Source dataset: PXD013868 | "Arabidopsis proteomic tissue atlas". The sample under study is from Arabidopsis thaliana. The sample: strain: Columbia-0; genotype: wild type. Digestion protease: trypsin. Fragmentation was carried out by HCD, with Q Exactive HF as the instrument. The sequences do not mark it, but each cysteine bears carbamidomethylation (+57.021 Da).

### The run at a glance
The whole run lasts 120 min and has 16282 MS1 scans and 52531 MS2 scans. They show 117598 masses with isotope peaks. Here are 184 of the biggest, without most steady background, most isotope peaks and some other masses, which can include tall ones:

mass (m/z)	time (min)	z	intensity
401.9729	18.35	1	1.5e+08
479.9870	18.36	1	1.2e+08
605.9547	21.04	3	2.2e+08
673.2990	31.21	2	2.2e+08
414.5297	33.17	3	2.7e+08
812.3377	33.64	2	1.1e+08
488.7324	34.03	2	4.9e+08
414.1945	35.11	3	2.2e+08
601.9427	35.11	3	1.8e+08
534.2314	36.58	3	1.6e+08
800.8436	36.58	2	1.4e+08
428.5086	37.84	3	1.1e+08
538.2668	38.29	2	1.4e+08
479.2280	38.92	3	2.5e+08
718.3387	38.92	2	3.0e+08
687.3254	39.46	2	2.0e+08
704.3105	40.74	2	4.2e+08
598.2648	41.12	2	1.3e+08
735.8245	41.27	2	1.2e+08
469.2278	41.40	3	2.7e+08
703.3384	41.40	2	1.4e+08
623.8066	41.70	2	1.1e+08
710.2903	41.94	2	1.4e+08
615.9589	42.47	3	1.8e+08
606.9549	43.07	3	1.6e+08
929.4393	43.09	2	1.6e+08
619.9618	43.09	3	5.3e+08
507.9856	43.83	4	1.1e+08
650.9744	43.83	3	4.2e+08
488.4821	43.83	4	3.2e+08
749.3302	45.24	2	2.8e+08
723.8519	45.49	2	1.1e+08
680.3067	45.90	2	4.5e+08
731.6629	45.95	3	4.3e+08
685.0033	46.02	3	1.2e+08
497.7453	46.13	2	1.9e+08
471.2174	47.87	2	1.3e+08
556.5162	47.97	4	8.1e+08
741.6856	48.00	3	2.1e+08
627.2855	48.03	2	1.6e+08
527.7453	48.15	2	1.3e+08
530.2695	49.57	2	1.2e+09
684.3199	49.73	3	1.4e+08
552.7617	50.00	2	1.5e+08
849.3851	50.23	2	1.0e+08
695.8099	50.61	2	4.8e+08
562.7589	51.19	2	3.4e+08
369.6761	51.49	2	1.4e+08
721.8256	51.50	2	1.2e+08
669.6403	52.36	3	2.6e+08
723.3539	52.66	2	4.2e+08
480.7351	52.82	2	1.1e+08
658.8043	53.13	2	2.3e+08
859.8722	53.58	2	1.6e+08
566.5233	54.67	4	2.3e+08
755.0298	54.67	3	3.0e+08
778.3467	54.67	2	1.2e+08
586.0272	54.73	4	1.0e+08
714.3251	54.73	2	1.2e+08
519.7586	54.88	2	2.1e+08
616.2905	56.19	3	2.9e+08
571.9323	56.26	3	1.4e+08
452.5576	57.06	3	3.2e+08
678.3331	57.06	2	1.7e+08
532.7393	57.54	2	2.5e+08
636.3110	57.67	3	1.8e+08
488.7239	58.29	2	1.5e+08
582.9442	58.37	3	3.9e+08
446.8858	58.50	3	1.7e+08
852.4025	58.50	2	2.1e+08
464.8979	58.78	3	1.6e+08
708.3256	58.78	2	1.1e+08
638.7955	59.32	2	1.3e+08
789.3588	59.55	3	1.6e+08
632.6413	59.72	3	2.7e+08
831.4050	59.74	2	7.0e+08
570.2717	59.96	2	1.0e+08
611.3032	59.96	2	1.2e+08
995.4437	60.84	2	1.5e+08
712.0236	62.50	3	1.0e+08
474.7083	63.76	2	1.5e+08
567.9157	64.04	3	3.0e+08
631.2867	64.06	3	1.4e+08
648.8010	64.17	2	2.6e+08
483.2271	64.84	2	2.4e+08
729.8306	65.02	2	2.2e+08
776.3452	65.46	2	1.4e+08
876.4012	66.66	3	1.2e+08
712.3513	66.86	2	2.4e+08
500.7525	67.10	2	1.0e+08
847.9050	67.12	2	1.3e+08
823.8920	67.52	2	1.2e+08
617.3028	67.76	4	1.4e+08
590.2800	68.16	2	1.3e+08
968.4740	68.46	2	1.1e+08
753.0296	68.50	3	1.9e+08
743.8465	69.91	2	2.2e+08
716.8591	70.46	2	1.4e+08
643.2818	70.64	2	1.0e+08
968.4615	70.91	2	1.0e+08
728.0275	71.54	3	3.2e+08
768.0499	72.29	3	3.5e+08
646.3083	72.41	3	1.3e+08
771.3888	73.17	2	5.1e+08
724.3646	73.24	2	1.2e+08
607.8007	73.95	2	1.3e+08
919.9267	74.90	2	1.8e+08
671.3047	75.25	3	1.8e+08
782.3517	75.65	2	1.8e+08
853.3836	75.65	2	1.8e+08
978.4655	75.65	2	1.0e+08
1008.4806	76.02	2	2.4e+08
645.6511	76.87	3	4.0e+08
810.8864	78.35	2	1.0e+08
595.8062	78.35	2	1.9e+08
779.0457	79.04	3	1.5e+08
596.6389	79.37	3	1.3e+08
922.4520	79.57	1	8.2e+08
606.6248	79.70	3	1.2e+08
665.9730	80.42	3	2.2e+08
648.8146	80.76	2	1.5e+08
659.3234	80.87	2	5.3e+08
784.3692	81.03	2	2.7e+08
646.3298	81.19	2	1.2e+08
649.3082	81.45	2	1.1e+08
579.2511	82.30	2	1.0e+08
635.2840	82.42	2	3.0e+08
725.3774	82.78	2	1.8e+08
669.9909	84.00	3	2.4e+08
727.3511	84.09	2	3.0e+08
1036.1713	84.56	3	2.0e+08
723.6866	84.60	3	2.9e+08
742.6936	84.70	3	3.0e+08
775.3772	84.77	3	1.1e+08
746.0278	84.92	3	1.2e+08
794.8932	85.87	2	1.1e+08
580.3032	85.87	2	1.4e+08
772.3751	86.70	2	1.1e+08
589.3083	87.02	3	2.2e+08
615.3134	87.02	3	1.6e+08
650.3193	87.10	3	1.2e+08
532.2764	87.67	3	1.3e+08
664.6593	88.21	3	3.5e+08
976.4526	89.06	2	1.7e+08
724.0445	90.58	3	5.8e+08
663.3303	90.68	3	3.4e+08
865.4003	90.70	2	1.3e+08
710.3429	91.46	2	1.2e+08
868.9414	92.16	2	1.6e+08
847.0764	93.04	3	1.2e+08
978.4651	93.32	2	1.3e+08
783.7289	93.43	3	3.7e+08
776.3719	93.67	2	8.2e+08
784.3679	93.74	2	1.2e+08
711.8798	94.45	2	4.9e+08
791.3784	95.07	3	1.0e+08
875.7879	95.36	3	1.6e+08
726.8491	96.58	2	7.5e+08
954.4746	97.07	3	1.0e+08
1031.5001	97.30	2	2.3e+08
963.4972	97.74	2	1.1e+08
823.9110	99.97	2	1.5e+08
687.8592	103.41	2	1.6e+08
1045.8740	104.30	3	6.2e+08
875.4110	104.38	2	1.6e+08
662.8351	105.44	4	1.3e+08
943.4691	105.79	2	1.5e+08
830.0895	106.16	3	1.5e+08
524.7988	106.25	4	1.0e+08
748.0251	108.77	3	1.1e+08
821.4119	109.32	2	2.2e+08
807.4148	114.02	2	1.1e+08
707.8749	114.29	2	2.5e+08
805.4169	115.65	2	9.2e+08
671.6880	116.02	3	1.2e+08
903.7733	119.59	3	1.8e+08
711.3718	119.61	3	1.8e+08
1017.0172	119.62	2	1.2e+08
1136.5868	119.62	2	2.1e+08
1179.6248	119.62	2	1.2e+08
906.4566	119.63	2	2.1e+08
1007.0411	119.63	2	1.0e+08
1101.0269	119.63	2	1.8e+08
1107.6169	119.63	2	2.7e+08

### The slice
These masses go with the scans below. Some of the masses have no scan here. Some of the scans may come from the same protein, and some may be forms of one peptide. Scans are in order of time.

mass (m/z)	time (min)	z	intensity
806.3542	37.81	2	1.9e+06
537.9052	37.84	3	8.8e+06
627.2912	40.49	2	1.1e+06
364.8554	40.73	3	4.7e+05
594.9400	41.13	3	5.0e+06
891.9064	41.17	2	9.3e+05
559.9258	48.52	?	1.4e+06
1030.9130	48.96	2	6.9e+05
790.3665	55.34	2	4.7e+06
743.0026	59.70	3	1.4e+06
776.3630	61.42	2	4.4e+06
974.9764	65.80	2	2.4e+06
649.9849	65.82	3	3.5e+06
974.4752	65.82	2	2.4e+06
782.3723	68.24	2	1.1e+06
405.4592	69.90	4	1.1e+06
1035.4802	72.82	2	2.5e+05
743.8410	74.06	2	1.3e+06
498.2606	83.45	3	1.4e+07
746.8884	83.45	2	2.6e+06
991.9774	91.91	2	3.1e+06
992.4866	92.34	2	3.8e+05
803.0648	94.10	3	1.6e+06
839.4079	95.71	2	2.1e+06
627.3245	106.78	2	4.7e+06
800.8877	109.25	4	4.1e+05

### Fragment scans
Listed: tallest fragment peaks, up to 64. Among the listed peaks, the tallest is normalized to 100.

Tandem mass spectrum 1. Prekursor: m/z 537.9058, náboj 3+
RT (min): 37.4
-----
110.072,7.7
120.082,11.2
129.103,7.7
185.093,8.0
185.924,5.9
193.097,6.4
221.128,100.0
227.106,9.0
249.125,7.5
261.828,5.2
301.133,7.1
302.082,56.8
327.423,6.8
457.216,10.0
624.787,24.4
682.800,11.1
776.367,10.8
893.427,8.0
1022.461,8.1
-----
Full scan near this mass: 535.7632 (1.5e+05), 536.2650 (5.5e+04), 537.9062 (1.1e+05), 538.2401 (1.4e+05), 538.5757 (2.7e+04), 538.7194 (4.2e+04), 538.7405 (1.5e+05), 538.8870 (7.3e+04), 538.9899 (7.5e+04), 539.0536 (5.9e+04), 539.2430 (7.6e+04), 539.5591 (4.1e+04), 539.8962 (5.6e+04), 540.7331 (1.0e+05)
Fragment ions: 120.08 -> Imm-F; 129.10 -> y1-H2O+; 221.13 -> a2+; 249.13 -> b2+; 624.79 -> y11++; 893.43 -> y8+; 1022.46 -> y9+
Call: TFDPEEAEEDKSSK, highly likely, 90%
From: VLRF1 domain-containing protein (At1g01930, A0A178WFV1)

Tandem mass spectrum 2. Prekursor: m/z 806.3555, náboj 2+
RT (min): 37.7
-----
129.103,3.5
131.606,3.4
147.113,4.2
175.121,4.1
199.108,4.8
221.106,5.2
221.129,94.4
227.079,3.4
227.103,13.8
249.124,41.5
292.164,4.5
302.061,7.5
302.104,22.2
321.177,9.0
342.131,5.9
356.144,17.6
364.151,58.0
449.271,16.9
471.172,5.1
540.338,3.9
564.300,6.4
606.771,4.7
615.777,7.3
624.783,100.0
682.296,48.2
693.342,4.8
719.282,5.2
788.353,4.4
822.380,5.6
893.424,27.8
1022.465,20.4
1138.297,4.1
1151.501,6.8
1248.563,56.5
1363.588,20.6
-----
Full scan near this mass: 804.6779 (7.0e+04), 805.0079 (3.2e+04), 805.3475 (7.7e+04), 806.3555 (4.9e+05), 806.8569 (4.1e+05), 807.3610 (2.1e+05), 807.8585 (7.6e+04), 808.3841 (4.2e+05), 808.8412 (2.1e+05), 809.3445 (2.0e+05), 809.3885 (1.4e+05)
The same neutral mass as scan 1, at another charge and at about the same time. The peaks in common include scan 1's b2+, y8+, y9+ and y11++.
Fragment ions: 129.10 -> y1-H2O+; 147.11 -> y1+; 199.11 -> internal PE-CO; 221.13 -> a2+; 227.10 -> internal PE; 249.12 -> b2+; 321.18 -> y3+; 342.13 -> internal DPE; 356.14 -> internal PEE; 364.15 -> b3+; 449.27 -> y4+; 471.17 -> internal DPEE; 564.30 -> y5+; 615.78 -> y11-H2O++; 624.78 -> y11++; 682.30 -> y12++; 693.34 -> y6+; 719.28 -> b6+; 822.38 -> y7+; 893.42 -> y8+; 1022.47 -> y9+; 1151.50 -> y10+; 1248.56 -> y11+; 1363.59 -> y12+
Call: TFDPEEAEEDKSSK, almost certain, 99%
From: VLRF1 domain-containing protein (At1g01930, A0A178WFV1)

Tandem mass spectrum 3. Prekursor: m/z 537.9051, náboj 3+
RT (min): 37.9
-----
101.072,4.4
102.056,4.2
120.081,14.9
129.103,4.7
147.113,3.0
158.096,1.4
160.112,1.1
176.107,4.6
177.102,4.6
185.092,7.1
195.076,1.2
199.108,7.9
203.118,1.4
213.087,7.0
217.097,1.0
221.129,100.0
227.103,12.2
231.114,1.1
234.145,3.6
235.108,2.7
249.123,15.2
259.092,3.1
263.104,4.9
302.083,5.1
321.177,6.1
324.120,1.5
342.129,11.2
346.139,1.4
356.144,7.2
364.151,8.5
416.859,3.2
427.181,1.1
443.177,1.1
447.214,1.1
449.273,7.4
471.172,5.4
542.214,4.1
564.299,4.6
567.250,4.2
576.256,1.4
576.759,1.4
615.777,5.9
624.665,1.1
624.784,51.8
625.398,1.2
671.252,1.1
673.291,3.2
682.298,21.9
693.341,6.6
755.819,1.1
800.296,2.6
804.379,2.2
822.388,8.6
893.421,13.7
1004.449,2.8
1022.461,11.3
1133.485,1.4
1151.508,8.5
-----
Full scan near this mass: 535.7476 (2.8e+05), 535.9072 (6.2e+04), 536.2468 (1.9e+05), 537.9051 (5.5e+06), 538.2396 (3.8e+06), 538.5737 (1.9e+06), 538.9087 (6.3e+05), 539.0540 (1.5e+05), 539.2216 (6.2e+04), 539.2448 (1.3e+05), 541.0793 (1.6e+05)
Same precursor as scan 1. Shared peaks include scan 1's b2+, y8+, y9+ and y11++.
Fragment ions: 102.06 -> Imm-E; 120.08 -> Imm-F; 129.10 -> y1-H2O+; 147.11 -> y1+; 185.09 -> internal DP-CO; 199.11 -> internal PE-CO; 213.09 -> internal DP; 221.13 -> a2+; 227.10 -> internal PE; 231.11 -> b2-H2O+; 234.15 -> y2+; 235.11 -> internal FD-CO; 249.12 -> b2+; 259.09 -> internal EE; 263.10 -> internal FD; 321.18 -> y3+; 324.12 -> internal DPE-H2O; 342.13 -> internal DPE; 346.14 -> b3-H2O+; 356.14 -> internal PEE; 364.15 -> b3+; 416.86 -> y11+++; 427.18 -> internal PEEA; 447.21 -> y8++; 449.27 -> y4+; 471.17 -> internal DPEE; 564.30 -> y5+; 567.25 -> y10-H2O++; 576.26 -> y10++; 576.76 -> y10++ iso1; 615.78 -> y11-H2O++; 624.78 -> y11++; 673.29 -> y12-H2O++; 682.30 -> y12++; 693.34 -> y6+; 804.38 -> y7-H2O+; 822.39 -> y7+; 893.42 -> y8+; 1004.45 -> y9-H2O+; 1022.46 -> y9+; 1151.51 -> y10+
Call: TFDPEEAEEDKSSK, almost certain, 99%
From: VLRF1 domain-containing protein (At1g01930, A0A178WFV1)

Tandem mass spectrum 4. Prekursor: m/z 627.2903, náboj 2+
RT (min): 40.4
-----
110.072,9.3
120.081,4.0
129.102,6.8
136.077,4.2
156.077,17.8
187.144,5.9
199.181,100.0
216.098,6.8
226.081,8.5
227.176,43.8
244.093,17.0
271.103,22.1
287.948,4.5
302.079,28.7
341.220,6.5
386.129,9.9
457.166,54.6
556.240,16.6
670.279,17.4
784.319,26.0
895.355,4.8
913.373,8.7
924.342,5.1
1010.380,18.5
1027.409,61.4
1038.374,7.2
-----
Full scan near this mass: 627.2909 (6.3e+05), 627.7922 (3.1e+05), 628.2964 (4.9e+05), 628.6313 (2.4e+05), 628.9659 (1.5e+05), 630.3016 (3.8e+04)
Fragment ions: 110.07 -> Imm-H; 156.08 -> y1+; 199.18 -> a2+; 216.10 -> internal NE-CO; 226.08 -> internal NE-H2O; 227.18 -> b2+; 244.09 -> internal NE; 271.10 -> y2+; 341.22 -> b3+; 386.13 -> y3+; 457.17 -> y4+; 556.24 -> y5+; 670.28 -> y6+; 784.32 -> y7+; 895.36 -> y8-H2O+; 913.37 -> y8+; 1010.38 -> y9-NH3+; 1027.41 -> y9+
Call: LLNENNVADDH, almost certain, 99%
From: Phosphatidylinositol:ceramide inositolphosphotransferase 3 (IPCS3, Q56Y01)

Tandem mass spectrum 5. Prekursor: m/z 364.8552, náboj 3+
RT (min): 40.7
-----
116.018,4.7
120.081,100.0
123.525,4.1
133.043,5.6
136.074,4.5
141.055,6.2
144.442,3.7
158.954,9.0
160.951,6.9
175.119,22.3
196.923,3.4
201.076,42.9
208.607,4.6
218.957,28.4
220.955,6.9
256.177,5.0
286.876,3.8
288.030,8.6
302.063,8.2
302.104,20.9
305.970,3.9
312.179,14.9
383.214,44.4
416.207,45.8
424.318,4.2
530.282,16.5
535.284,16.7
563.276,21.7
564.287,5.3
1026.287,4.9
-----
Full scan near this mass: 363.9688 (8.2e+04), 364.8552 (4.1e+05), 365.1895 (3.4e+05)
Fragment ions: 120.08 -> b2-NH3++; 133.04 -> Imm-C(cam); 175.12 -> y1+; 208.61 -> b3++; 256.18 -> b2+; 312.18 -> y2+; 383.21 -> y3+; 416.21 -> b3+; 530.28 -> y4+; 535.28 -> a4+; 563.28 -> b4+
Call: RVCFFAHR, almost certain, 99%
From: Zinc finger CCCH domain-containing protein 29 (At2g40140, Q9XEE6)

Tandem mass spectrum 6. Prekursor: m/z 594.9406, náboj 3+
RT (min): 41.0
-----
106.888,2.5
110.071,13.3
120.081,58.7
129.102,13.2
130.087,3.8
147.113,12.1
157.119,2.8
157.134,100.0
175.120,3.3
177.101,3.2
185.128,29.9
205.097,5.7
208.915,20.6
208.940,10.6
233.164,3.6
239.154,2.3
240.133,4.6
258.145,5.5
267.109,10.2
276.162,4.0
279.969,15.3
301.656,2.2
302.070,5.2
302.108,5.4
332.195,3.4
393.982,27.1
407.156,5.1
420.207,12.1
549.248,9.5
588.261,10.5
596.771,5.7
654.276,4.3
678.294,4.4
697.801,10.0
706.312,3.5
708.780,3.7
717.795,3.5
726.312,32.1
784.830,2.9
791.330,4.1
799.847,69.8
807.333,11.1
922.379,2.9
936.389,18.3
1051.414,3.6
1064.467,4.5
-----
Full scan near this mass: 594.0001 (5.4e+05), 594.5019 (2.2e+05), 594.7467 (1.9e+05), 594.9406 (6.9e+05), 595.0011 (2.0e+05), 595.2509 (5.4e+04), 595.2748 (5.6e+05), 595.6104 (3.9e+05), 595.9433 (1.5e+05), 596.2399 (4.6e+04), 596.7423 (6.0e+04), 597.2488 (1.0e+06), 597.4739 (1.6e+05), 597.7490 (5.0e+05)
Fragment ions: 120.08 -> Imm-F; 129.10 -> y1-H2O+; 130.09 -> y1-NH3+; 147.11 -> y1+; 157.13 -> a2+; 177.10 -> internal FG-CO; 185.13 -> b2+; 205.10 -> internal FG; 258.15 -> y2-H2O+; 332.20 -> b3+; 407.16 -> internal FGSD; 420.21 -> y4+; 549.25 -> y5+; 588.26 -> y10-NH3++; 596.77 -> y10++; 654.28 -> y11++; 678.29 -> y6+; 697.80 -> y12++; 717.80 -> y13-NH3++; 726.31 -> y13++; 791.33 -> y14-NH3++; 799.85 -> y14++; 807.33 -> y7+; 936.39 -> y8+; 1064.47 -> y9+
Call: ALFGSDQKEEEEGSEK, almost certain, 99%
From: Zinc finger CCCH domain-containing protein 67 (At5g63260, Q5RJC5)

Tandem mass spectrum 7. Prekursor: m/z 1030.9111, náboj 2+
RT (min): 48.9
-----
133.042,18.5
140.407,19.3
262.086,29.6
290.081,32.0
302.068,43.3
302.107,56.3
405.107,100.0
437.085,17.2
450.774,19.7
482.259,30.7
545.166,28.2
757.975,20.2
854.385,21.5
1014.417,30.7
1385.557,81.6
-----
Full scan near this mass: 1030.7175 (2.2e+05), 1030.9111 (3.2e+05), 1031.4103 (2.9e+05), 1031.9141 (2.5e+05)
Fragment ions: 133.04 -> a1+; 262.09 -> a2+; 290.08 -> b2+; 405.11 -> b3+; 482.26 -> y4+; 545.17 -> b5-H2O+; 854.39 -> y8+; 1014.42 -> y9+; 1385.56 -> y12+
Call: CEDASIDQQCGADESFTK, highly likely, 90%
From: Uncharacterized protein At4g26450 (At4g26450, P0CB21)

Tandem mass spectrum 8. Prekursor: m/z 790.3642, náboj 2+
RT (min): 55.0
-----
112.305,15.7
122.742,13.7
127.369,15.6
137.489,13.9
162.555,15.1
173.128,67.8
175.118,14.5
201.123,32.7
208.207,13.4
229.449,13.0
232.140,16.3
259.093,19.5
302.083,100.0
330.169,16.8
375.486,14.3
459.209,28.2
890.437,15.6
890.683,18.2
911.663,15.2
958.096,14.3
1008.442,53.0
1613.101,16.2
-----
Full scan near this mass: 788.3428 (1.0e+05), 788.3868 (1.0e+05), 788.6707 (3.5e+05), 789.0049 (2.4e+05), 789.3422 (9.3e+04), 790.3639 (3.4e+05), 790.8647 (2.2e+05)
Fragment ions: 173.13 -> a2+; 175.12 -> y1+; 201.12 -> b2+; 330.17 -> b3+; 459.21 -> b4+; 1008.44 -> y9+
Call: SLEEIDDGTQGM(+15.99)IR, highly likely, 90%
From: DUF6821 domain-containing protein (Q8LFY5)

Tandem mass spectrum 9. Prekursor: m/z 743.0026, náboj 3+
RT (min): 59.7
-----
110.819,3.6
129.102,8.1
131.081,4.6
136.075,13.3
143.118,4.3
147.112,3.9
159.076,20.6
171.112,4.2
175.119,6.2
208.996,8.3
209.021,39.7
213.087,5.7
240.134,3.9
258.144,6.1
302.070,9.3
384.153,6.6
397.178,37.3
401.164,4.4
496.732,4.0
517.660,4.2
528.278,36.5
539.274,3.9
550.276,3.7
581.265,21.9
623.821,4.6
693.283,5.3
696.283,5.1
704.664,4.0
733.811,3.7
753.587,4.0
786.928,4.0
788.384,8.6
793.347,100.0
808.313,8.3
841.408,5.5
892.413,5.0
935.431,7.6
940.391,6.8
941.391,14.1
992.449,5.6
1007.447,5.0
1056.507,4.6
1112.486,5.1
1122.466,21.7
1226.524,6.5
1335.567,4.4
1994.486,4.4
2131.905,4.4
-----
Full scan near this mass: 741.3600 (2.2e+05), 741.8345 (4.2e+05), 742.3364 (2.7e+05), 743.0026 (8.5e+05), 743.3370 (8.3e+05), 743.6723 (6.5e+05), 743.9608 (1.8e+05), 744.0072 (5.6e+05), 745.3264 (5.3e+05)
Fragment ions: 136.08 -> Imm-Y; 143.12 -> internal GI-CO; 171.11 -> internal GI; 175.12 -> y1+; 213.09 -> internal PD; 240.13 -> b2-NH3+; 397.18 -> y6++; 401.16 -> internal GIDD; 496.73 -> b9++; 528.28 -> b5+; 581.27 -> y4+; 696.28 -> y5+; 788.38 -> b7+; 793.35 -> y6+; 892.41 -> y7+; 935.43 -> b8+; 992.45 -> b9+; 1007.45 -> y8+; 1122.47 -> y9+; 1335.57 -> b12+
Call: KQEAAPYM(+15.99)GIDDVPDYNER, almost certain, 99%
From: Uncharacterized protein At4g26450 (At4g26450, P0CB21)

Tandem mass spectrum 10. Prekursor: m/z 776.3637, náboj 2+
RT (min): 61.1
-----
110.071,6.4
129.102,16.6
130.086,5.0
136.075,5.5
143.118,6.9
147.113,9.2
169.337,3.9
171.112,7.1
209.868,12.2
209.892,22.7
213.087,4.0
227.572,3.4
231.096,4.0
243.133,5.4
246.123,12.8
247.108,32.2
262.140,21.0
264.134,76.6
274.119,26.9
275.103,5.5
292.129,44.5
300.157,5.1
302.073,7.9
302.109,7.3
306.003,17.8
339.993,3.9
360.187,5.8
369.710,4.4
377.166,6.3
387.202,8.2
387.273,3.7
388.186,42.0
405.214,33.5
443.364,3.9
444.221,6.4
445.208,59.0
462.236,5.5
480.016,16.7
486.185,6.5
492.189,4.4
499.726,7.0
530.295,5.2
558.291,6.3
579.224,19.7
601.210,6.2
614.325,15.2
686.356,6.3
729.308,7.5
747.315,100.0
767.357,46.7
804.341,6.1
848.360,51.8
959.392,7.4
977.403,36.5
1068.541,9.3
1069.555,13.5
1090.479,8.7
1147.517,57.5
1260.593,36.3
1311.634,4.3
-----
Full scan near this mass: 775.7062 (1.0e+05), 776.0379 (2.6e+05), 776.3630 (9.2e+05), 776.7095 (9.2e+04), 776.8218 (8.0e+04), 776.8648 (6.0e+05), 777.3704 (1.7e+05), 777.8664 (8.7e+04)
Fragment ions: 129.10 -> y1-H2O+; 130.09 -> y1-NH3+; 136.08 -> Imm-Y; 143.12 -> internal LG-CO; 147.11 -> y1+; 171.11 -> internal LG; 213.09 -> internal ET-H2O; 231.10 -> internal ET; 243.13 -> internal LE; 262.14 -> y2+; 264.13 -> a2+; 274.12 -> b2-H2O+; 275.10 -> b2-NH3+; 292.13 -> b2+; 300.16 -> internal GLE; 377.17 -> y3+; 387.20 -> b3-H2O+; 388.19 -> b3-NH3+; 405.21 -> b3+; 444.22 -> b4-H2O+; 445.21 -> b4-NH3+; 462.24 -> b4+; 486.19 -> internal PASDD; 492.19 -> y4+; 558.29 -> b5-NH3+; 579.22 -> y5+; 601.21 -> internal PASDDD; 686.36 -> b6-H2O+; 729.31 -> y7-H2O+; 747.32 -> y7+; 767.36 -> precursor-H2O++; 848.36 -> y8+; 959.39 -> y9-H2O+; 977.40 -> y9+; 1090.48 -> y10+; 1147.52 -> y11+; 1260.59 -> y12+
Call: QYLGLETPASDDDK, almost certain, 99%
From: At4g04320 (Q66GJ2)

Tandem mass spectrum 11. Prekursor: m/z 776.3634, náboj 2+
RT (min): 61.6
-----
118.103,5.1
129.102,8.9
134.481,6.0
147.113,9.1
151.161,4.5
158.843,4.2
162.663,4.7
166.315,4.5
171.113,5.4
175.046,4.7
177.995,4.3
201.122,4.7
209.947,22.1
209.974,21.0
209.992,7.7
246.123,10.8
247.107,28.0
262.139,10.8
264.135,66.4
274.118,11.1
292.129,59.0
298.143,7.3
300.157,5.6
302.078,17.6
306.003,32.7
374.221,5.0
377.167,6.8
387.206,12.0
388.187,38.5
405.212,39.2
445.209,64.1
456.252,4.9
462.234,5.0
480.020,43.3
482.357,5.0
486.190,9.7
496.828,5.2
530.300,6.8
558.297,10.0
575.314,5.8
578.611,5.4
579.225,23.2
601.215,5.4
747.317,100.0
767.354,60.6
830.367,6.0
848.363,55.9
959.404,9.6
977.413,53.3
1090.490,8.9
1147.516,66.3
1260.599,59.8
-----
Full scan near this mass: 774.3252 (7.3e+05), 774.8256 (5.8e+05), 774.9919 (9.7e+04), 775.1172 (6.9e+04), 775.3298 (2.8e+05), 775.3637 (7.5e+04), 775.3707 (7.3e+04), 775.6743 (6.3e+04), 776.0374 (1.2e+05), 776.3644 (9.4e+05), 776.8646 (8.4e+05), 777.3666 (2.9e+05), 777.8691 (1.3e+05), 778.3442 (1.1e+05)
The same precursor as scan 10. Recurring here: that scan's y3+, y5+, y7+, y8+, y9+, y10+, y11+ and y12+.
Fragment ions: 129.10 -> y1-H2O+; 147.11 -> y1+; 171.11 -> internal LG; 262.14 -> y2+; 264.14 -> a2+; 274.12 -> b2-H2O+; 292.13 -> b2+; 300.16 -> internal GLE; 377.17 -> y3+; 387.21 -> b3-H2O+; 388.19 -> b3-NH3+; 405.21 -> b3+; 445.21 -> b4-NH3+; 462.23 -> b4+; 558.30 -> b5-NH3+; 575.31 -> b5+; 579.23 -> y5+; 747.32 -> y7+; 767.35 -> precursor-H2O++; 848.36 -> y8+; 959.40 -> y9-H2O+; 977.41 -> y9+; 1090.49 -> y10+; 1147.52 -> y11+; 1260.60 -> y12+
Call: QYLGLETPASDDDK, almost certain, 99%
From: At4g04320 (Q66GJ2)

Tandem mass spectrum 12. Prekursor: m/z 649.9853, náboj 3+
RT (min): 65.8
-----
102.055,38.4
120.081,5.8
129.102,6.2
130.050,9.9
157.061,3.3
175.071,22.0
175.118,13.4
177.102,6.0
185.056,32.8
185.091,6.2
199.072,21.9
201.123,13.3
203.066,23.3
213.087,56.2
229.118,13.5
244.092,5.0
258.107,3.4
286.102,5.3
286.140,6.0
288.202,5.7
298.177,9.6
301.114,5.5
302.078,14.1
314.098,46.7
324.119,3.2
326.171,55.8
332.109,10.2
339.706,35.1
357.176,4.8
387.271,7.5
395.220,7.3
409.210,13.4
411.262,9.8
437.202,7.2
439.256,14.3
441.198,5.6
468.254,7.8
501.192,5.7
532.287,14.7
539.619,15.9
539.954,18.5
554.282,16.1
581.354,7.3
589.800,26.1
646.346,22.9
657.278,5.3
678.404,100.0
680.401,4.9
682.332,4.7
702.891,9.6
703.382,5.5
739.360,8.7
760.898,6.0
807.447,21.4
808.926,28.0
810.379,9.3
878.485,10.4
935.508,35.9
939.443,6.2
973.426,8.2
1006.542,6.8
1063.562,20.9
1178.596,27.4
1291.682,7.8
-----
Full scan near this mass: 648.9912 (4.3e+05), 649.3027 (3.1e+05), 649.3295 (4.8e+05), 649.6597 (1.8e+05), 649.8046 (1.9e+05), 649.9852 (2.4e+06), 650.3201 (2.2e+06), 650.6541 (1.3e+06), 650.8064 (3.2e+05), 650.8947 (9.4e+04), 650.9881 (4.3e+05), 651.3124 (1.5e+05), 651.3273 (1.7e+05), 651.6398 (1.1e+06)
Fragment ions: 102.06 -> Imm-E; 175.07 -> a2+; 175.12 -> y1+; 185.06 -> b2-H2O+; 185.09 -> internal PD-CO; 201.12 -> internal DI-CO; 203.07 -> b2+; 213.09 -> internal PD; 229.12 -> internal DI; 244.09 -> internal DGA; 258.11 -> internal GAE; 286.14 -> internal IDG; 288.20 -> y2+; 301.11 -> internal DGAG; 314.10 -> b3-H2O+; 326.17 -> internal PDI; 332.11 -> b3+; 339.71 -> y6++; 357.18 -> internal IDGA; 387.27 -> y3+; 395.22 -> y7-H2O++; 439.26 -> internal PDII; 468.25 -> y9++; 532.29 -> y11++; 539.62 -> y16+++; 539.95 -> y16+++ iso1; 554.28 -> internal PDIID; 581.35 -> y5+; 589.80 -> y12++; 646.35 -> y13++; 657.28 -> b6+; 678.40 -> y6+; 702.89 -> y14++; 807.45 -> y7+; 808.93 -> y16++; 878.49 -> y8+; 935.51 -> y9+; 1006.54 -> y10+; 1063.56 -> y11+; 1178.60 -> y12+; 1291.68 -> y13+
Call: DSEPDIIDGAGAEPGHVIR, almost certain, 99%
From: Shaggy-related protein kinase kappa (ASK10, Q39019)

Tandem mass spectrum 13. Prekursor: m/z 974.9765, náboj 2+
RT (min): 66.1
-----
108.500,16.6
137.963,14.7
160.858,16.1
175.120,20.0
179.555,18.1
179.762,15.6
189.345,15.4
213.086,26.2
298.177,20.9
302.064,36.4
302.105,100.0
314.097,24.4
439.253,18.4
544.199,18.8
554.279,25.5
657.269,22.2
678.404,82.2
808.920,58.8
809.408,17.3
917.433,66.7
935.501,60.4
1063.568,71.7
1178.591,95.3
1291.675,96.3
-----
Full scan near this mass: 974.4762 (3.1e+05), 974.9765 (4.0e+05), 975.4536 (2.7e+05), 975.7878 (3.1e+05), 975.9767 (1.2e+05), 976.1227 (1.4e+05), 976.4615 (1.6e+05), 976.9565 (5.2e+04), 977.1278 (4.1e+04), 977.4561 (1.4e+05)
Fragment ions: 175.12 -> y1+; 213.09 -> internal PD; 314.10 -> b3-H2O+; 439.25 -> internal PDII; 544.20 -> b5+; 554.28 -> internal PDIID; 657.27 -> b6+; 678.40 -> y6+; 808.92 -> y16++; 935.50 -> y9+; 1063.57 -> y11+; 1178.59 -> y12+; 1291.68 -> y13+
Call: DSEPDIIDGAGAEPGHVIR as its M+1 isotope, highly likely, 90%
From: Shaggy-related protein kinase kappa (ASK10, Q39019)

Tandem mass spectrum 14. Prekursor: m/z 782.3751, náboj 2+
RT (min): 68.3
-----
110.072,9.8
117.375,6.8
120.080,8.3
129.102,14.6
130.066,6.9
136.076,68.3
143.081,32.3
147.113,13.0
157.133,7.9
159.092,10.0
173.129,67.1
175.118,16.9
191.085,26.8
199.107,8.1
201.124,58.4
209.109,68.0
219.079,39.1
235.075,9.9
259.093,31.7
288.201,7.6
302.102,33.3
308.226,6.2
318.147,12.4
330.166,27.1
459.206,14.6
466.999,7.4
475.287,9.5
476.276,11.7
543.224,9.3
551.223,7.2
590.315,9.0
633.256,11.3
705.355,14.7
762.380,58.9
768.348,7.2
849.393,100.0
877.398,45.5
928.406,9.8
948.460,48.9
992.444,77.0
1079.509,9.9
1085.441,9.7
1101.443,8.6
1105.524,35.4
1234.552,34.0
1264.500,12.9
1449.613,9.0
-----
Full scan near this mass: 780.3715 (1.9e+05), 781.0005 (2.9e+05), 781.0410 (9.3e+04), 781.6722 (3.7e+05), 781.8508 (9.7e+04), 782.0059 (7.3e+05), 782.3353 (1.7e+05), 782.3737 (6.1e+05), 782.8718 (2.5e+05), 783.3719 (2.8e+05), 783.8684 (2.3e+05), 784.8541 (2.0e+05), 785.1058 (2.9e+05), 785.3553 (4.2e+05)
Relative to scan 8, this peptide measures about 15.98 Da lighter. The peaks in common include that scan's b2+, b3+, b4+ and y1+. Moved by the same mass: scan 8's y9+ to 992.44.
Fragment ions: 173.13 -> a2+; 175.12 -> y1+; 201.12 -> b2+; 288.20 -> y2+; 330.17 -> b3+; 459.21 -> b4+; 705.36 -> y6+; 762.38 -> y7+; 877.40 -> y8+; 992.44 -> y9+; 1105.52 -> y10+; 1234.55 -> y11+
Call: SLEEIDDGTQGMIR, highly likely, 90%
From: DUF6821 domain-containing protein (Q8LFY5)

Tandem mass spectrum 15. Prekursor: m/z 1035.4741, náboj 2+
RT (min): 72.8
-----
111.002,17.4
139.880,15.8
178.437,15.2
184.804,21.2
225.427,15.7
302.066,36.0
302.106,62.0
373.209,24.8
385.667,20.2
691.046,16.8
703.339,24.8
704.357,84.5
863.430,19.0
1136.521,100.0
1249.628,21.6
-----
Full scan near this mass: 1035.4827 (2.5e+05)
Fragment ions: 373.21 -> y3+; 704.36 -> y6+; 1136.52 -> y10+; 1249.63 -> y11+
Call: ETPGSN(+0.98)YALPYGDPYAPEK, less likely, 35%; else ETPGSNYALPYGDPYAPEK as its M+1 isotope, less likely, 25%
From: Calcium-dependent lipid-binding (CaLB domain) family protein (MRO11.1, Q9FF85), if the peptide is right

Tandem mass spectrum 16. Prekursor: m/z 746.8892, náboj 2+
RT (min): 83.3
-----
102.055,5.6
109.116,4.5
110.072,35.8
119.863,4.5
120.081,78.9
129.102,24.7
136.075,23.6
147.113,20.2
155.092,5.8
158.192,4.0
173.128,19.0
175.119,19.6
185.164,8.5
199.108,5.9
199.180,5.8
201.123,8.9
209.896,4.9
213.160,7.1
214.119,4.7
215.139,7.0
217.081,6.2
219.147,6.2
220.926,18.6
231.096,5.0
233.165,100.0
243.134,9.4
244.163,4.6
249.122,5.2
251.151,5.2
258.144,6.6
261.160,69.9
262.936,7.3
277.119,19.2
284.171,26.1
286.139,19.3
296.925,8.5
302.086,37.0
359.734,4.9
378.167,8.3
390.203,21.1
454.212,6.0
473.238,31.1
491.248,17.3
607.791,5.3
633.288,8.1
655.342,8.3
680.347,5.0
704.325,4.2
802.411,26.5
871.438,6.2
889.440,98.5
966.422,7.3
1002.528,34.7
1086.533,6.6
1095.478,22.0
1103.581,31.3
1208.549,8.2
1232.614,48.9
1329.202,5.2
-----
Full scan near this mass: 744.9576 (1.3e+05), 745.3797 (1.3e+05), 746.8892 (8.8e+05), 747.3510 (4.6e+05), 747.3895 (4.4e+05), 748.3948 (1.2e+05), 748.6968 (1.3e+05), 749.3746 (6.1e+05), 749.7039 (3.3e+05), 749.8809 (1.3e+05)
Fragment ions: 102.06 -> Imm-E; 110.07 -> Imm-H; 120.08 -> Imm-F; 129.10 -> y1-H2O+; 147.11 -> y1+; 173.13 -> internal IS-CO; 201.12 -> internal IS; 215.14 -> internal TI; 231.10 -> internal ET; 233.17 -> a2+; 243.13 -> internal EL; 249.12 -> internal FE-CO; 251.15 -> internal LH; 261.16 -> b2+; 277.12 -> internal FE; 284.17 -> y2+; 378.17 -> internal FET; 390.20 -> b3+; 473.24 -> b4-H2O+; 491.25 -> b4+; 655.34 -> y5+; 802.41 -> y6+; 871.44 -> y7-H2O+; 889.44 -> y7+; 1002.53 -> y8+; 1103.58 -> y9+; 1232.61 -> y10+
Call: LFETISFEELHK, almost certain, 99%
From: Probable ethanolamine kinase (EMB1187, O81024)

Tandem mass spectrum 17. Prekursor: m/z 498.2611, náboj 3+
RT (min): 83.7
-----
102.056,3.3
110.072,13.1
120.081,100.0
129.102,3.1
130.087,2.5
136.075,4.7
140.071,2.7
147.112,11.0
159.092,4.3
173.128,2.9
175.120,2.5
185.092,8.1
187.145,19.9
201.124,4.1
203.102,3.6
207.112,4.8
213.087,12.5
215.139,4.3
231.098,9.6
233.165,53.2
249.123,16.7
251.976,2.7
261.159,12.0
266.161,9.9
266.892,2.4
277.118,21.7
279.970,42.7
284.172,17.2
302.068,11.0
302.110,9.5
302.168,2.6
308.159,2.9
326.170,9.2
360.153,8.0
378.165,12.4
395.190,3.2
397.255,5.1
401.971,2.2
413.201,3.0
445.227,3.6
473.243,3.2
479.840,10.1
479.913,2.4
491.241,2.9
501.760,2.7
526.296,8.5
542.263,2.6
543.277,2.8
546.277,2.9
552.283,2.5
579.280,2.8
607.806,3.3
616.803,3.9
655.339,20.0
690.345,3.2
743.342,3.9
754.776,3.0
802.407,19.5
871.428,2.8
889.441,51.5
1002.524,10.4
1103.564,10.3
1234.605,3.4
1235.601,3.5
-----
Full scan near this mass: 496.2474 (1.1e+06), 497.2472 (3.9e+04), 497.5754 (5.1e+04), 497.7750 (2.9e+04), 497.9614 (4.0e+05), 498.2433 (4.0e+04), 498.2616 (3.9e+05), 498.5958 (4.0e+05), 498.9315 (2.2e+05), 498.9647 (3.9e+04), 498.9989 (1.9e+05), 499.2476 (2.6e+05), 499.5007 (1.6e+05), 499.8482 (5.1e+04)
Same neutral mass as scan 16, at another charge and at about the same time. The peaks in common include scan 16's b2+, y1+, y2+, y5+, y6+, y7+, y8+ and y9+.
Fragment ions: 102.06 -> Imm-E; 110.07 -> Imm-H; 120.08 -> Imm-F; 129.10 -> y1-H2O+; 130.09 -> y1-NH3+; 147.11 -> y1+; 173.13 -> internal IS-CO; 187.15 -> internal TI-CO; 201.12 -> internal IS; 203.10 -> internal ET-CO; 213.09 -> internal ET-H2O; 215.14 -> internal TI; 231.10 -> internal ET; 233.17 -> a2+; 249.12 -> internal FE-CO; 261.16 -> b2+; 266.16 -> y2-H2O+; 277.12 -> internal FE; 284.17 -> y2+; 302.17 -> internal TIS; 360.15 -> internal FET-H2O; 378.17 -> internal FET; 397.26 -> y3+; 445.23 -> y7++; 473.24 -> b4-H2O+; 501.76 -> y8++; 526.30 -> y4+; 543.28 -> y9-H2O++; 552.28 -> y9++; 607.81 -> y10-H2O++; 616.80 -> y10++; 655.34 -> y5+; 690.35 -> y11++; 802.41 -> y6+; 871.43 -> y7-H2O+; 889.44 -> y7+; 1002.52 -> y8+; 1103.56 -> y9+
Call: LFETISFEELHK, almost certain, 99%
From: Probable ethanolamine kinase (EMB1187, O81024)

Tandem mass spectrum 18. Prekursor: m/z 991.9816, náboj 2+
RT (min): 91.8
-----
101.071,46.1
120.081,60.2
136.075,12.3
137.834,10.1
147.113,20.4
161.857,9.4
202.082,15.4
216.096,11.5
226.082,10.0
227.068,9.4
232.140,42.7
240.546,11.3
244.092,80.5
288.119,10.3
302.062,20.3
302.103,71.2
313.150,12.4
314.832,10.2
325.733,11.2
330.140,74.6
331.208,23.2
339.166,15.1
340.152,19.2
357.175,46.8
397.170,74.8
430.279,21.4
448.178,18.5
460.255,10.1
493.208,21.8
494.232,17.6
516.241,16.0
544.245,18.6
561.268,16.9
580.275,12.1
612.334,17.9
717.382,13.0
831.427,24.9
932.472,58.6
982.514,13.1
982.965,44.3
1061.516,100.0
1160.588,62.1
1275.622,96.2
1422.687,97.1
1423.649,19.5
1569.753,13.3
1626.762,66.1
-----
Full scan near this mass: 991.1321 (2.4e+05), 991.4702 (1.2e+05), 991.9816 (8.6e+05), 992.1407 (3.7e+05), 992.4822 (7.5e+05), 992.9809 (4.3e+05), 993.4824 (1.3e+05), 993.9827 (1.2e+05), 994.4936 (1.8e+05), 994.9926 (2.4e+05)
Fragment ions: 101.07 -> a1+; 120.08 -> Imm-F; 216.10 -> a2+; 226.08 -> b2-H2O+; 227.07 -> b2-NH3+; 232.14 -> y2+; 244.09 -> b2+; 288.12 -> internal TGE; 331.21 -> y3+; 339.17 -> b3-H2O+; 340.15 -> b3-NH3+; 357.18 -> b3+; 397.17 -> b4-NH3+; 430.28 -> y4+; 544.25 -> b5-NH3+; 561.27 -> b5+; 717.38 -> y7+; 831.43 -> y8+; 932.47 -> y9+; 982.97 -> precursor-H2O++; 1061.52 -> y10+; 1160.59 -> y11+; 1275.62 -> y12+; 1422.69 -> y13+; 1569.75 -> y14+; 1626.76 -> y15+
Call: QDIGFFDVETNTGEVVGR, highly likely, 90%
From: ABC transporter B family member 11 (ABCB11, Q9FWX7) (or a close relative)

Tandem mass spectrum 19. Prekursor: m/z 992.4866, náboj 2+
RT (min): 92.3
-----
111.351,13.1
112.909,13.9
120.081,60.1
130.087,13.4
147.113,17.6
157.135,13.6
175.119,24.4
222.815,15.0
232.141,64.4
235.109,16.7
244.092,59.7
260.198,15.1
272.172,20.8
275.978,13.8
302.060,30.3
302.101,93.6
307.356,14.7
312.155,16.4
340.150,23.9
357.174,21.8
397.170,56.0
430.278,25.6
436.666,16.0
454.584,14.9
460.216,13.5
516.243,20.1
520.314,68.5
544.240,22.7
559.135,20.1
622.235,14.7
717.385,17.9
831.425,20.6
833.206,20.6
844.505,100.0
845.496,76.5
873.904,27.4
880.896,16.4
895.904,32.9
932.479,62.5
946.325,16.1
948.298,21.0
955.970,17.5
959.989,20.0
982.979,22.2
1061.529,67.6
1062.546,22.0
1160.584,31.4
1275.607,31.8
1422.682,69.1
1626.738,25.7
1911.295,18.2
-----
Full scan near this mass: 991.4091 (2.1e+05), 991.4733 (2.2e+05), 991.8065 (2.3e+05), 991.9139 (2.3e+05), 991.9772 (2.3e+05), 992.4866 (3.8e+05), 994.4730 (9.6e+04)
Fragment ions: 120.08 -> Imm-F; 175.12 -> y1+; 232.14 -> y2+; 244.09 -> b2+; 340.15 -> b3-NH3+; 357.17 -> b3+; 397.17 -> b4-NH3+; 430.28 -> y4+; 544.24 -> b5-NH3+; 717.39 -> y7+; 831.43 -> y8+; 932.48 -> y9+; 982.98 -> precursor-H2O++; 1061.53 -> y10+; 1160.58 -> y11+; 1275.61 -> y12+; 1422.68 -> y13+
Call: QDIGFFDVETNTGEVVGR as its M+1 isotope, highly likely, 90%
From: ABC transporter B family member 11 (ABCB11, Q9FWX7) (or a close relative)

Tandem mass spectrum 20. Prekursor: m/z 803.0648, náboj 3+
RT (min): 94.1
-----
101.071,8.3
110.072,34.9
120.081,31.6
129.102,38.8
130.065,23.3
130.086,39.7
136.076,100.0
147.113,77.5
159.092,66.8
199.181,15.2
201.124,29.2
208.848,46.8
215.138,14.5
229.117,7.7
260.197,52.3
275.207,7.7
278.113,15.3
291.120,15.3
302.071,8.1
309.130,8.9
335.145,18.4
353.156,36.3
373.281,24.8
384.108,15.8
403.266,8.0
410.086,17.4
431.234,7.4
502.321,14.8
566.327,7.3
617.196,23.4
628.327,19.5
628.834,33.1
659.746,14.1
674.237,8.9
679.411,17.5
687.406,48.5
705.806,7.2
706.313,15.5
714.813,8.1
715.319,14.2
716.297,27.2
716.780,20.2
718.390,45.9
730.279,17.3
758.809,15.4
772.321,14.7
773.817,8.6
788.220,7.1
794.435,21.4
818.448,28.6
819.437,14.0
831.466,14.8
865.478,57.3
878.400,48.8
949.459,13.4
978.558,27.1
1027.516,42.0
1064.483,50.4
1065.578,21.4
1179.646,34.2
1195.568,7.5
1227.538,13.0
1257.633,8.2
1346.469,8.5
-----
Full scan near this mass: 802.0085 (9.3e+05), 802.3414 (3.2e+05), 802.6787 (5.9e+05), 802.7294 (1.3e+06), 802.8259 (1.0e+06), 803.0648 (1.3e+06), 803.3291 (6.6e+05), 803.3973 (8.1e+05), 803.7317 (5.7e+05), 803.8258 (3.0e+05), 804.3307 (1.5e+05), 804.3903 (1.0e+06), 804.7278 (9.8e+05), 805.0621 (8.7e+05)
Fragment ions: 101.07 -> Imm-Q; 110.07 -> Imm-H; 129.10 -> y1-H2O+; 130.09 -> y1-NH3+; 136.08 -> Imm-Y; 147.11 -> y1+; 159.09 -> Imm-W; 201.12 -> internal SL; 229.12 -> internal DL; 275.21 -> y2+; 278.11 -> internal YN; 335.15 -> b3-H2O+; 353.16 -> b3+; 403.27 -> y3+; 566.33 -> y4+; 679.41 -> y5+; 705.81 -> b12-H2O++; 706.31 -> b12-H2O++ iso1; 714.81 -> b12++; 715.32 -> b12++ iso1; 794.44 -> y6+; 865.48 -> y7+; 878.40 -> b8+; 978.56 -> y8+; 1027.52 -> y17++; 1064.48 -> b9+; 1065.58 -> y9+; 1179.65 -> y10+; 1227.54 -> b10+
Call: NTHPELGEWYNSLADLYQKK as its M+1 isotope, almost certain, 99%
From: 26S proteasome non-ATPase regulatory subunit 13 homolog A (RPN9A, Q8RWF0)

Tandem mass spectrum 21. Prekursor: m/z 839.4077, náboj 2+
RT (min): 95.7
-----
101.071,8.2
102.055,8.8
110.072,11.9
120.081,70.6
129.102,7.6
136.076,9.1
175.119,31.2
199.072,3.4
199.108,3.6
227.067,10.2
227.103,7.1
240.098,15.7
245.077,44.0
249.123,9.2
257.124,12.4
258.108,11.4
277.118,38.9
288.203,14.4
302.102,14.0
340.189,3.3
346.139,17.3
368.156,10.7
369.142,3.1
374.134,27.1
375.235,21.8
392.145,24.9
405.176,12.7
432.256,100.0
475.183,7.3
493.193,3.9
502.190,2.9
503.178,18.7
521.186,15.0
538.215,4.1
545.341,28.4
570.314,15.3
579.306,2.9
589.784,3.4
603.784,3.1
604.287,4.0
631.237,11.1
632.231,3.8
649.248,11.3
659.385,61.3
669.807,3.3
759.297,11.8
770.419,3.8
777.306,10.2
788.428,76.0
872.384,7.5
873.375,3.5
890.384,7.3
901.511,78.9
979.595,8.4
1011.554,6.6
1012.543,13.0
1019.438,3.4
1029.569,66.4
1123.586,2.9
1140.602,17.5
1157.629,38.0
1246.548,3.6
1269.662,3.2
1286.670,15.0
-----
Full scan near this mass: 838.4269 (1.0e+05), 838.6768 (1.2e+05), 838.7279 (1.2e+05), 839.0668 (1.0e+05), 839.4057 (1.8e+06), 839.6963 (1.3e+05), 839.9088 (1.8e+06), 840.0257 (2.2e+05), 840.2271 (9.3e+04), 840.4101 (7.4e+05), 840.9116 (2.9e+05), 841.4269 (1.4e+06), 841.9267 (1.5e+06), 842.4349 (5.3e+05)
Fragment ions: 101.07 -> Imm-Q; 102.06 -> a1+; 120.08 -> Imm-F; 175.12 -> y1+; 227.07 -> b2-H2O+; 240.10 -> internal EQ-H2O; 245.08 -> b2+; 249.12 -> internal FE-CO; 257.12 -> internal QQ; 258.11 -> internal EQ; 277.12 -> internal FE; 288.20 -> y2+; 374.13 -> b3-H2O+; 375.24 -> y3+; 392.15 -> b3+; 405.18 -> internal FEQ; 432.26 -> y4+; 493.19 -> a4+; 503.18 -> b4-H2O+; 521.19 -> b4+; 545.34 -> y5+; 570.31 -> y10-H2O++; 631.24 -> b5-H2O+; 649.25 -> b5+; 659.39 -> y6+; 759.30 -> b6-H2O+; 770.42 -> y7-H2O+; 777.31 -> b6+; 788.43 -> y7+; 872.38 -> b7-H2O+; 890.38 -> b7+; 901.51 -> y8+; 1011.55 -> y9-H2O+; 1012.54 -> y9-NH3+; 1019.44 -> b8+; 1029.57 -> y9+; 1140.60 -> y10-NH3+; 1157.63 -> y10+; 1246.55 -> b10+; 1286.67 -> y11+
Call: EDFEQQLENIGSIR, almost certain, 99%
From: Structural maintenance of chromosomes protein 1 (SMC1, Q6Q1P4)

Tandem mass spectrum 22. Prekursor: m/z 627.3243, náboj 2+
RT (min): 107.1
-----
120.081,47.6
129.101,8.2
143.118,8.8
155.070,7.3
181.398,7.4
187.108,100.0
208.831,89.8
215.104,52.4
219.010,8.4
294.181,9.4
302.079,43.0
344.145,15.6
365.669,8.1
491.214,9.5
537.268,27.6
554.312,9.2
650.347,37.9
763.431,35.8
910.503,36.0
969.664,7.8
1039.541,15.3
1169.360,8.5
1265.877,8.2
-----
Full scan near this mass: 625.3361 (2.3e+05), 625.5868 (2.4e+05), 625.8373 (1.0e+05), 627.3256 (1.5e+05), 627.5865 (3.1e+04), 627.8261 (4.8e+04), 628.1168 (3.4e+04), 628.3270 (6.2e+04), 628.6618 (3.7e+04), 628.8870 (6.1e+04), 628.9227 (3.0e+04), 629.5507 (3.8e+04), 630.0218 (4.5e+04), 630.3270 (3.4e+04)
Fragment ions: 120.08 -> Imm-F; 129.10 -> y1-H2O+; 187.11 -> a2+; 215.10 -> b2+; 294.18 -> y2+; 344.15 -> b3+; 491.21 -> b4+; 537.27 -> y4+; 650.35 -> y5+; 763.43 -> y6+; 910.50 -> y7+; 1039.54 -> y8+
Call: DVEFLLDQFK, almost certain, 99%
From: Triacylglycerol lipase 2 (LIP2, Q67ZU1)

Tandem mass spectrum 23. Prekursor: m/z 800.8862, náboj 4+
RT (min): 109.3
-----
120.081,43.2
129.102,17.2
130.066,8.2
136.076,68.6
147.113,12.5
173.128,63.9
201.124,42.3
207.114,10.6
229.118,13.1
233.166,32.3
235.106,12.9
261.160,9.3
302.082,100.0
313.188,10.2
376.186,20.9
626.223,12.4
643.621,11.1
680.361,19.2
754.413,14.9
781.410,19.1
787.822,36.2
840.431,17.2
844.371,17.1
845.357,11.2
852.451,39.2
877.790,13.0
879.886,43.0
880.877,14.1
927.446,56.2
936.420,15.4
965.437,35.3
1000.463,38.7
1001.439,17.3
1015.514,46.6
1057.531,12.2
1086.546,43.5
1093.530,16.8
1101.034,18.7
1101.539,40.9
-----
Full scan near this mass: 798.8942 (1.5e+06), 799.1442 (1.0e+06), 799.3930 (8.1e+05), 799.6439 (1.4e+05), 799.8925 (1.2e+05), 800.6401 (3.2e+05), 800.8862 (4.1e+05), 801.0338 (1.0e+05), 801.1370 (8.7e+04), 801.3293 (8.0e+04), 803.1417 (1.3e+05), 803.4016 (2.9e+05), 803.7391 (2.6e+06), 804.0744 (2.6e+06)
Fragment ions: nothing assigned
Call: no reliable match

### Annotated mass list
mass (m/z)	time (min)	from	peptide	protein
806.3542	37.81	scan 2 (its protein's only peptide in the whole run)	TFDPEEAEEDKSSK	VLRF1 domain-containing protein (A0A178WFV1) (rests on one peptide)
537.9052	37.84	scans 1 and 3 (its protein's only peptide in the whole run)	TFDPEEAEEDKSSK	VLRF1 domain-containing protein (A0A178WFV1) (rests on one peptide)
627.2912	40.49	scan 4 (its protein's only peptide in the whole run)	LLNENNVADDH	IPCS3 (rests on one peptide)
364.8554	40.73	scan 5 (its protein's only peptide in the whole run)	RVCFFAHR	At2g40140 (rests on one peptide)
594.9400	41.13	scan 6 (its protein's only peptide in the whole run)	ALFGSDQKEEEEGSEK	At5g63260 (rests on one peptide)
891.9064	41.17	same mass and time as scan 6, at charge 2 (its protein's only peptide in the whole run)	ALFGSDQKEEEEGSEK	At5g63260 (rests on one peptide)
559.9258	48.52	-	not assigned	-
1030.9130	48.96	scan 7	CEDASIDQQCGADESFTK	At4g26450
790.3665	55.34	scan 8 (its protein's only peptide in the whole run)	SLEEIDDGTQGM(+15.99)IR	DUF6821 domain-containing protein (Q8LFY5) (rests on one peptide)
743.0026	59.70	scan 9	KQEAAPYM(+15.99)GIDDVPDYNER	At4g26450
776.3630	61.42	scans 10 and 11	QYLGLETPASDDDK	At4g04320 (Q66GJ2)
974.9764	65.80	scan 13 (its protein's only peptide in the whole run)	DSEPDIIDGAGAEPGHVIR as its M+1 isotope	ASK10 (rests on one peptide)
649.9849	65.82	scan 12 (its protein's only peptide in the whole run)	DSEPDIIDGAGAEPGHVIR	ASK10 (rests on one peptide)
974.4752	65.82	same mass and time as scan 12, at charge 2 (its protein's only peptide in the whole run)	DSEPDIIDGAGAEPGHVIR	ASK10 (rests on one peptide)
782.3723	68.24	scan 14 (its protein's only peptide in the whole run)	SLEEIDDGTQGMIR	DUF6821 domain-containing protein (Q8LFY5) (rests on one peptide)
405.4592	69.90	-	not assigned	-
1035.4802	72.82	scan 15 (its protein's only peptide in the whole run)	ETPGSN(+0.98)YALPYGDPYAPEK (only a guess)	MRO11.1, if the peptide is right (rests on one peptide)
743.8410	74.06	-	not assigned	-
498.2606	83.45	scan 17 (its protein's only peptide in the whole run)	LFETISFEELHK	EMB1187 (rests on one peptide)
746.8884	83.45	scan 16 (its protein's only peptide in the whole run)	LFETISFEELHK	EMB1187 (rests on one peptide)
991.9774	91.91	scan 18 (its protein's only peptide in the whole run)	QDIGFFDVETNTGEVVGR	ABCB11 (or a close relative) (rests on one peptide)
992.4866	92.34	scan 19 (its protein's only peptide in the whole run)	QDIGFFDVETNTGEVVGR as its M+1 isotope	ABCB11 (or a close relative) (rests on one peptide)
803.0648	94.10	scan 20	NTHPELGEWYNSLADLYQKK as its M+1 isotope	RPN9A
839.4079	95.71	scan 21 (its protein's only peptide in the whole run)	EDFEQQLENIGSIR	SMC1 (rests on one peptide)
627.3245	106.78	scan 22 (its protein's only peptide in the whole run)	DVEFLLDQFK	LIP2 (rests on one peptide)
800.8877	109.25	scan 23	not assigned	-

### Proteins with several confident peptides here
- Scans 7 and 9: 2 peptides of Uncharacterized protein At4g26450 (At4g26450, P0CB21). These scans cover residues 302-319 and 613-631 of its 708 residues.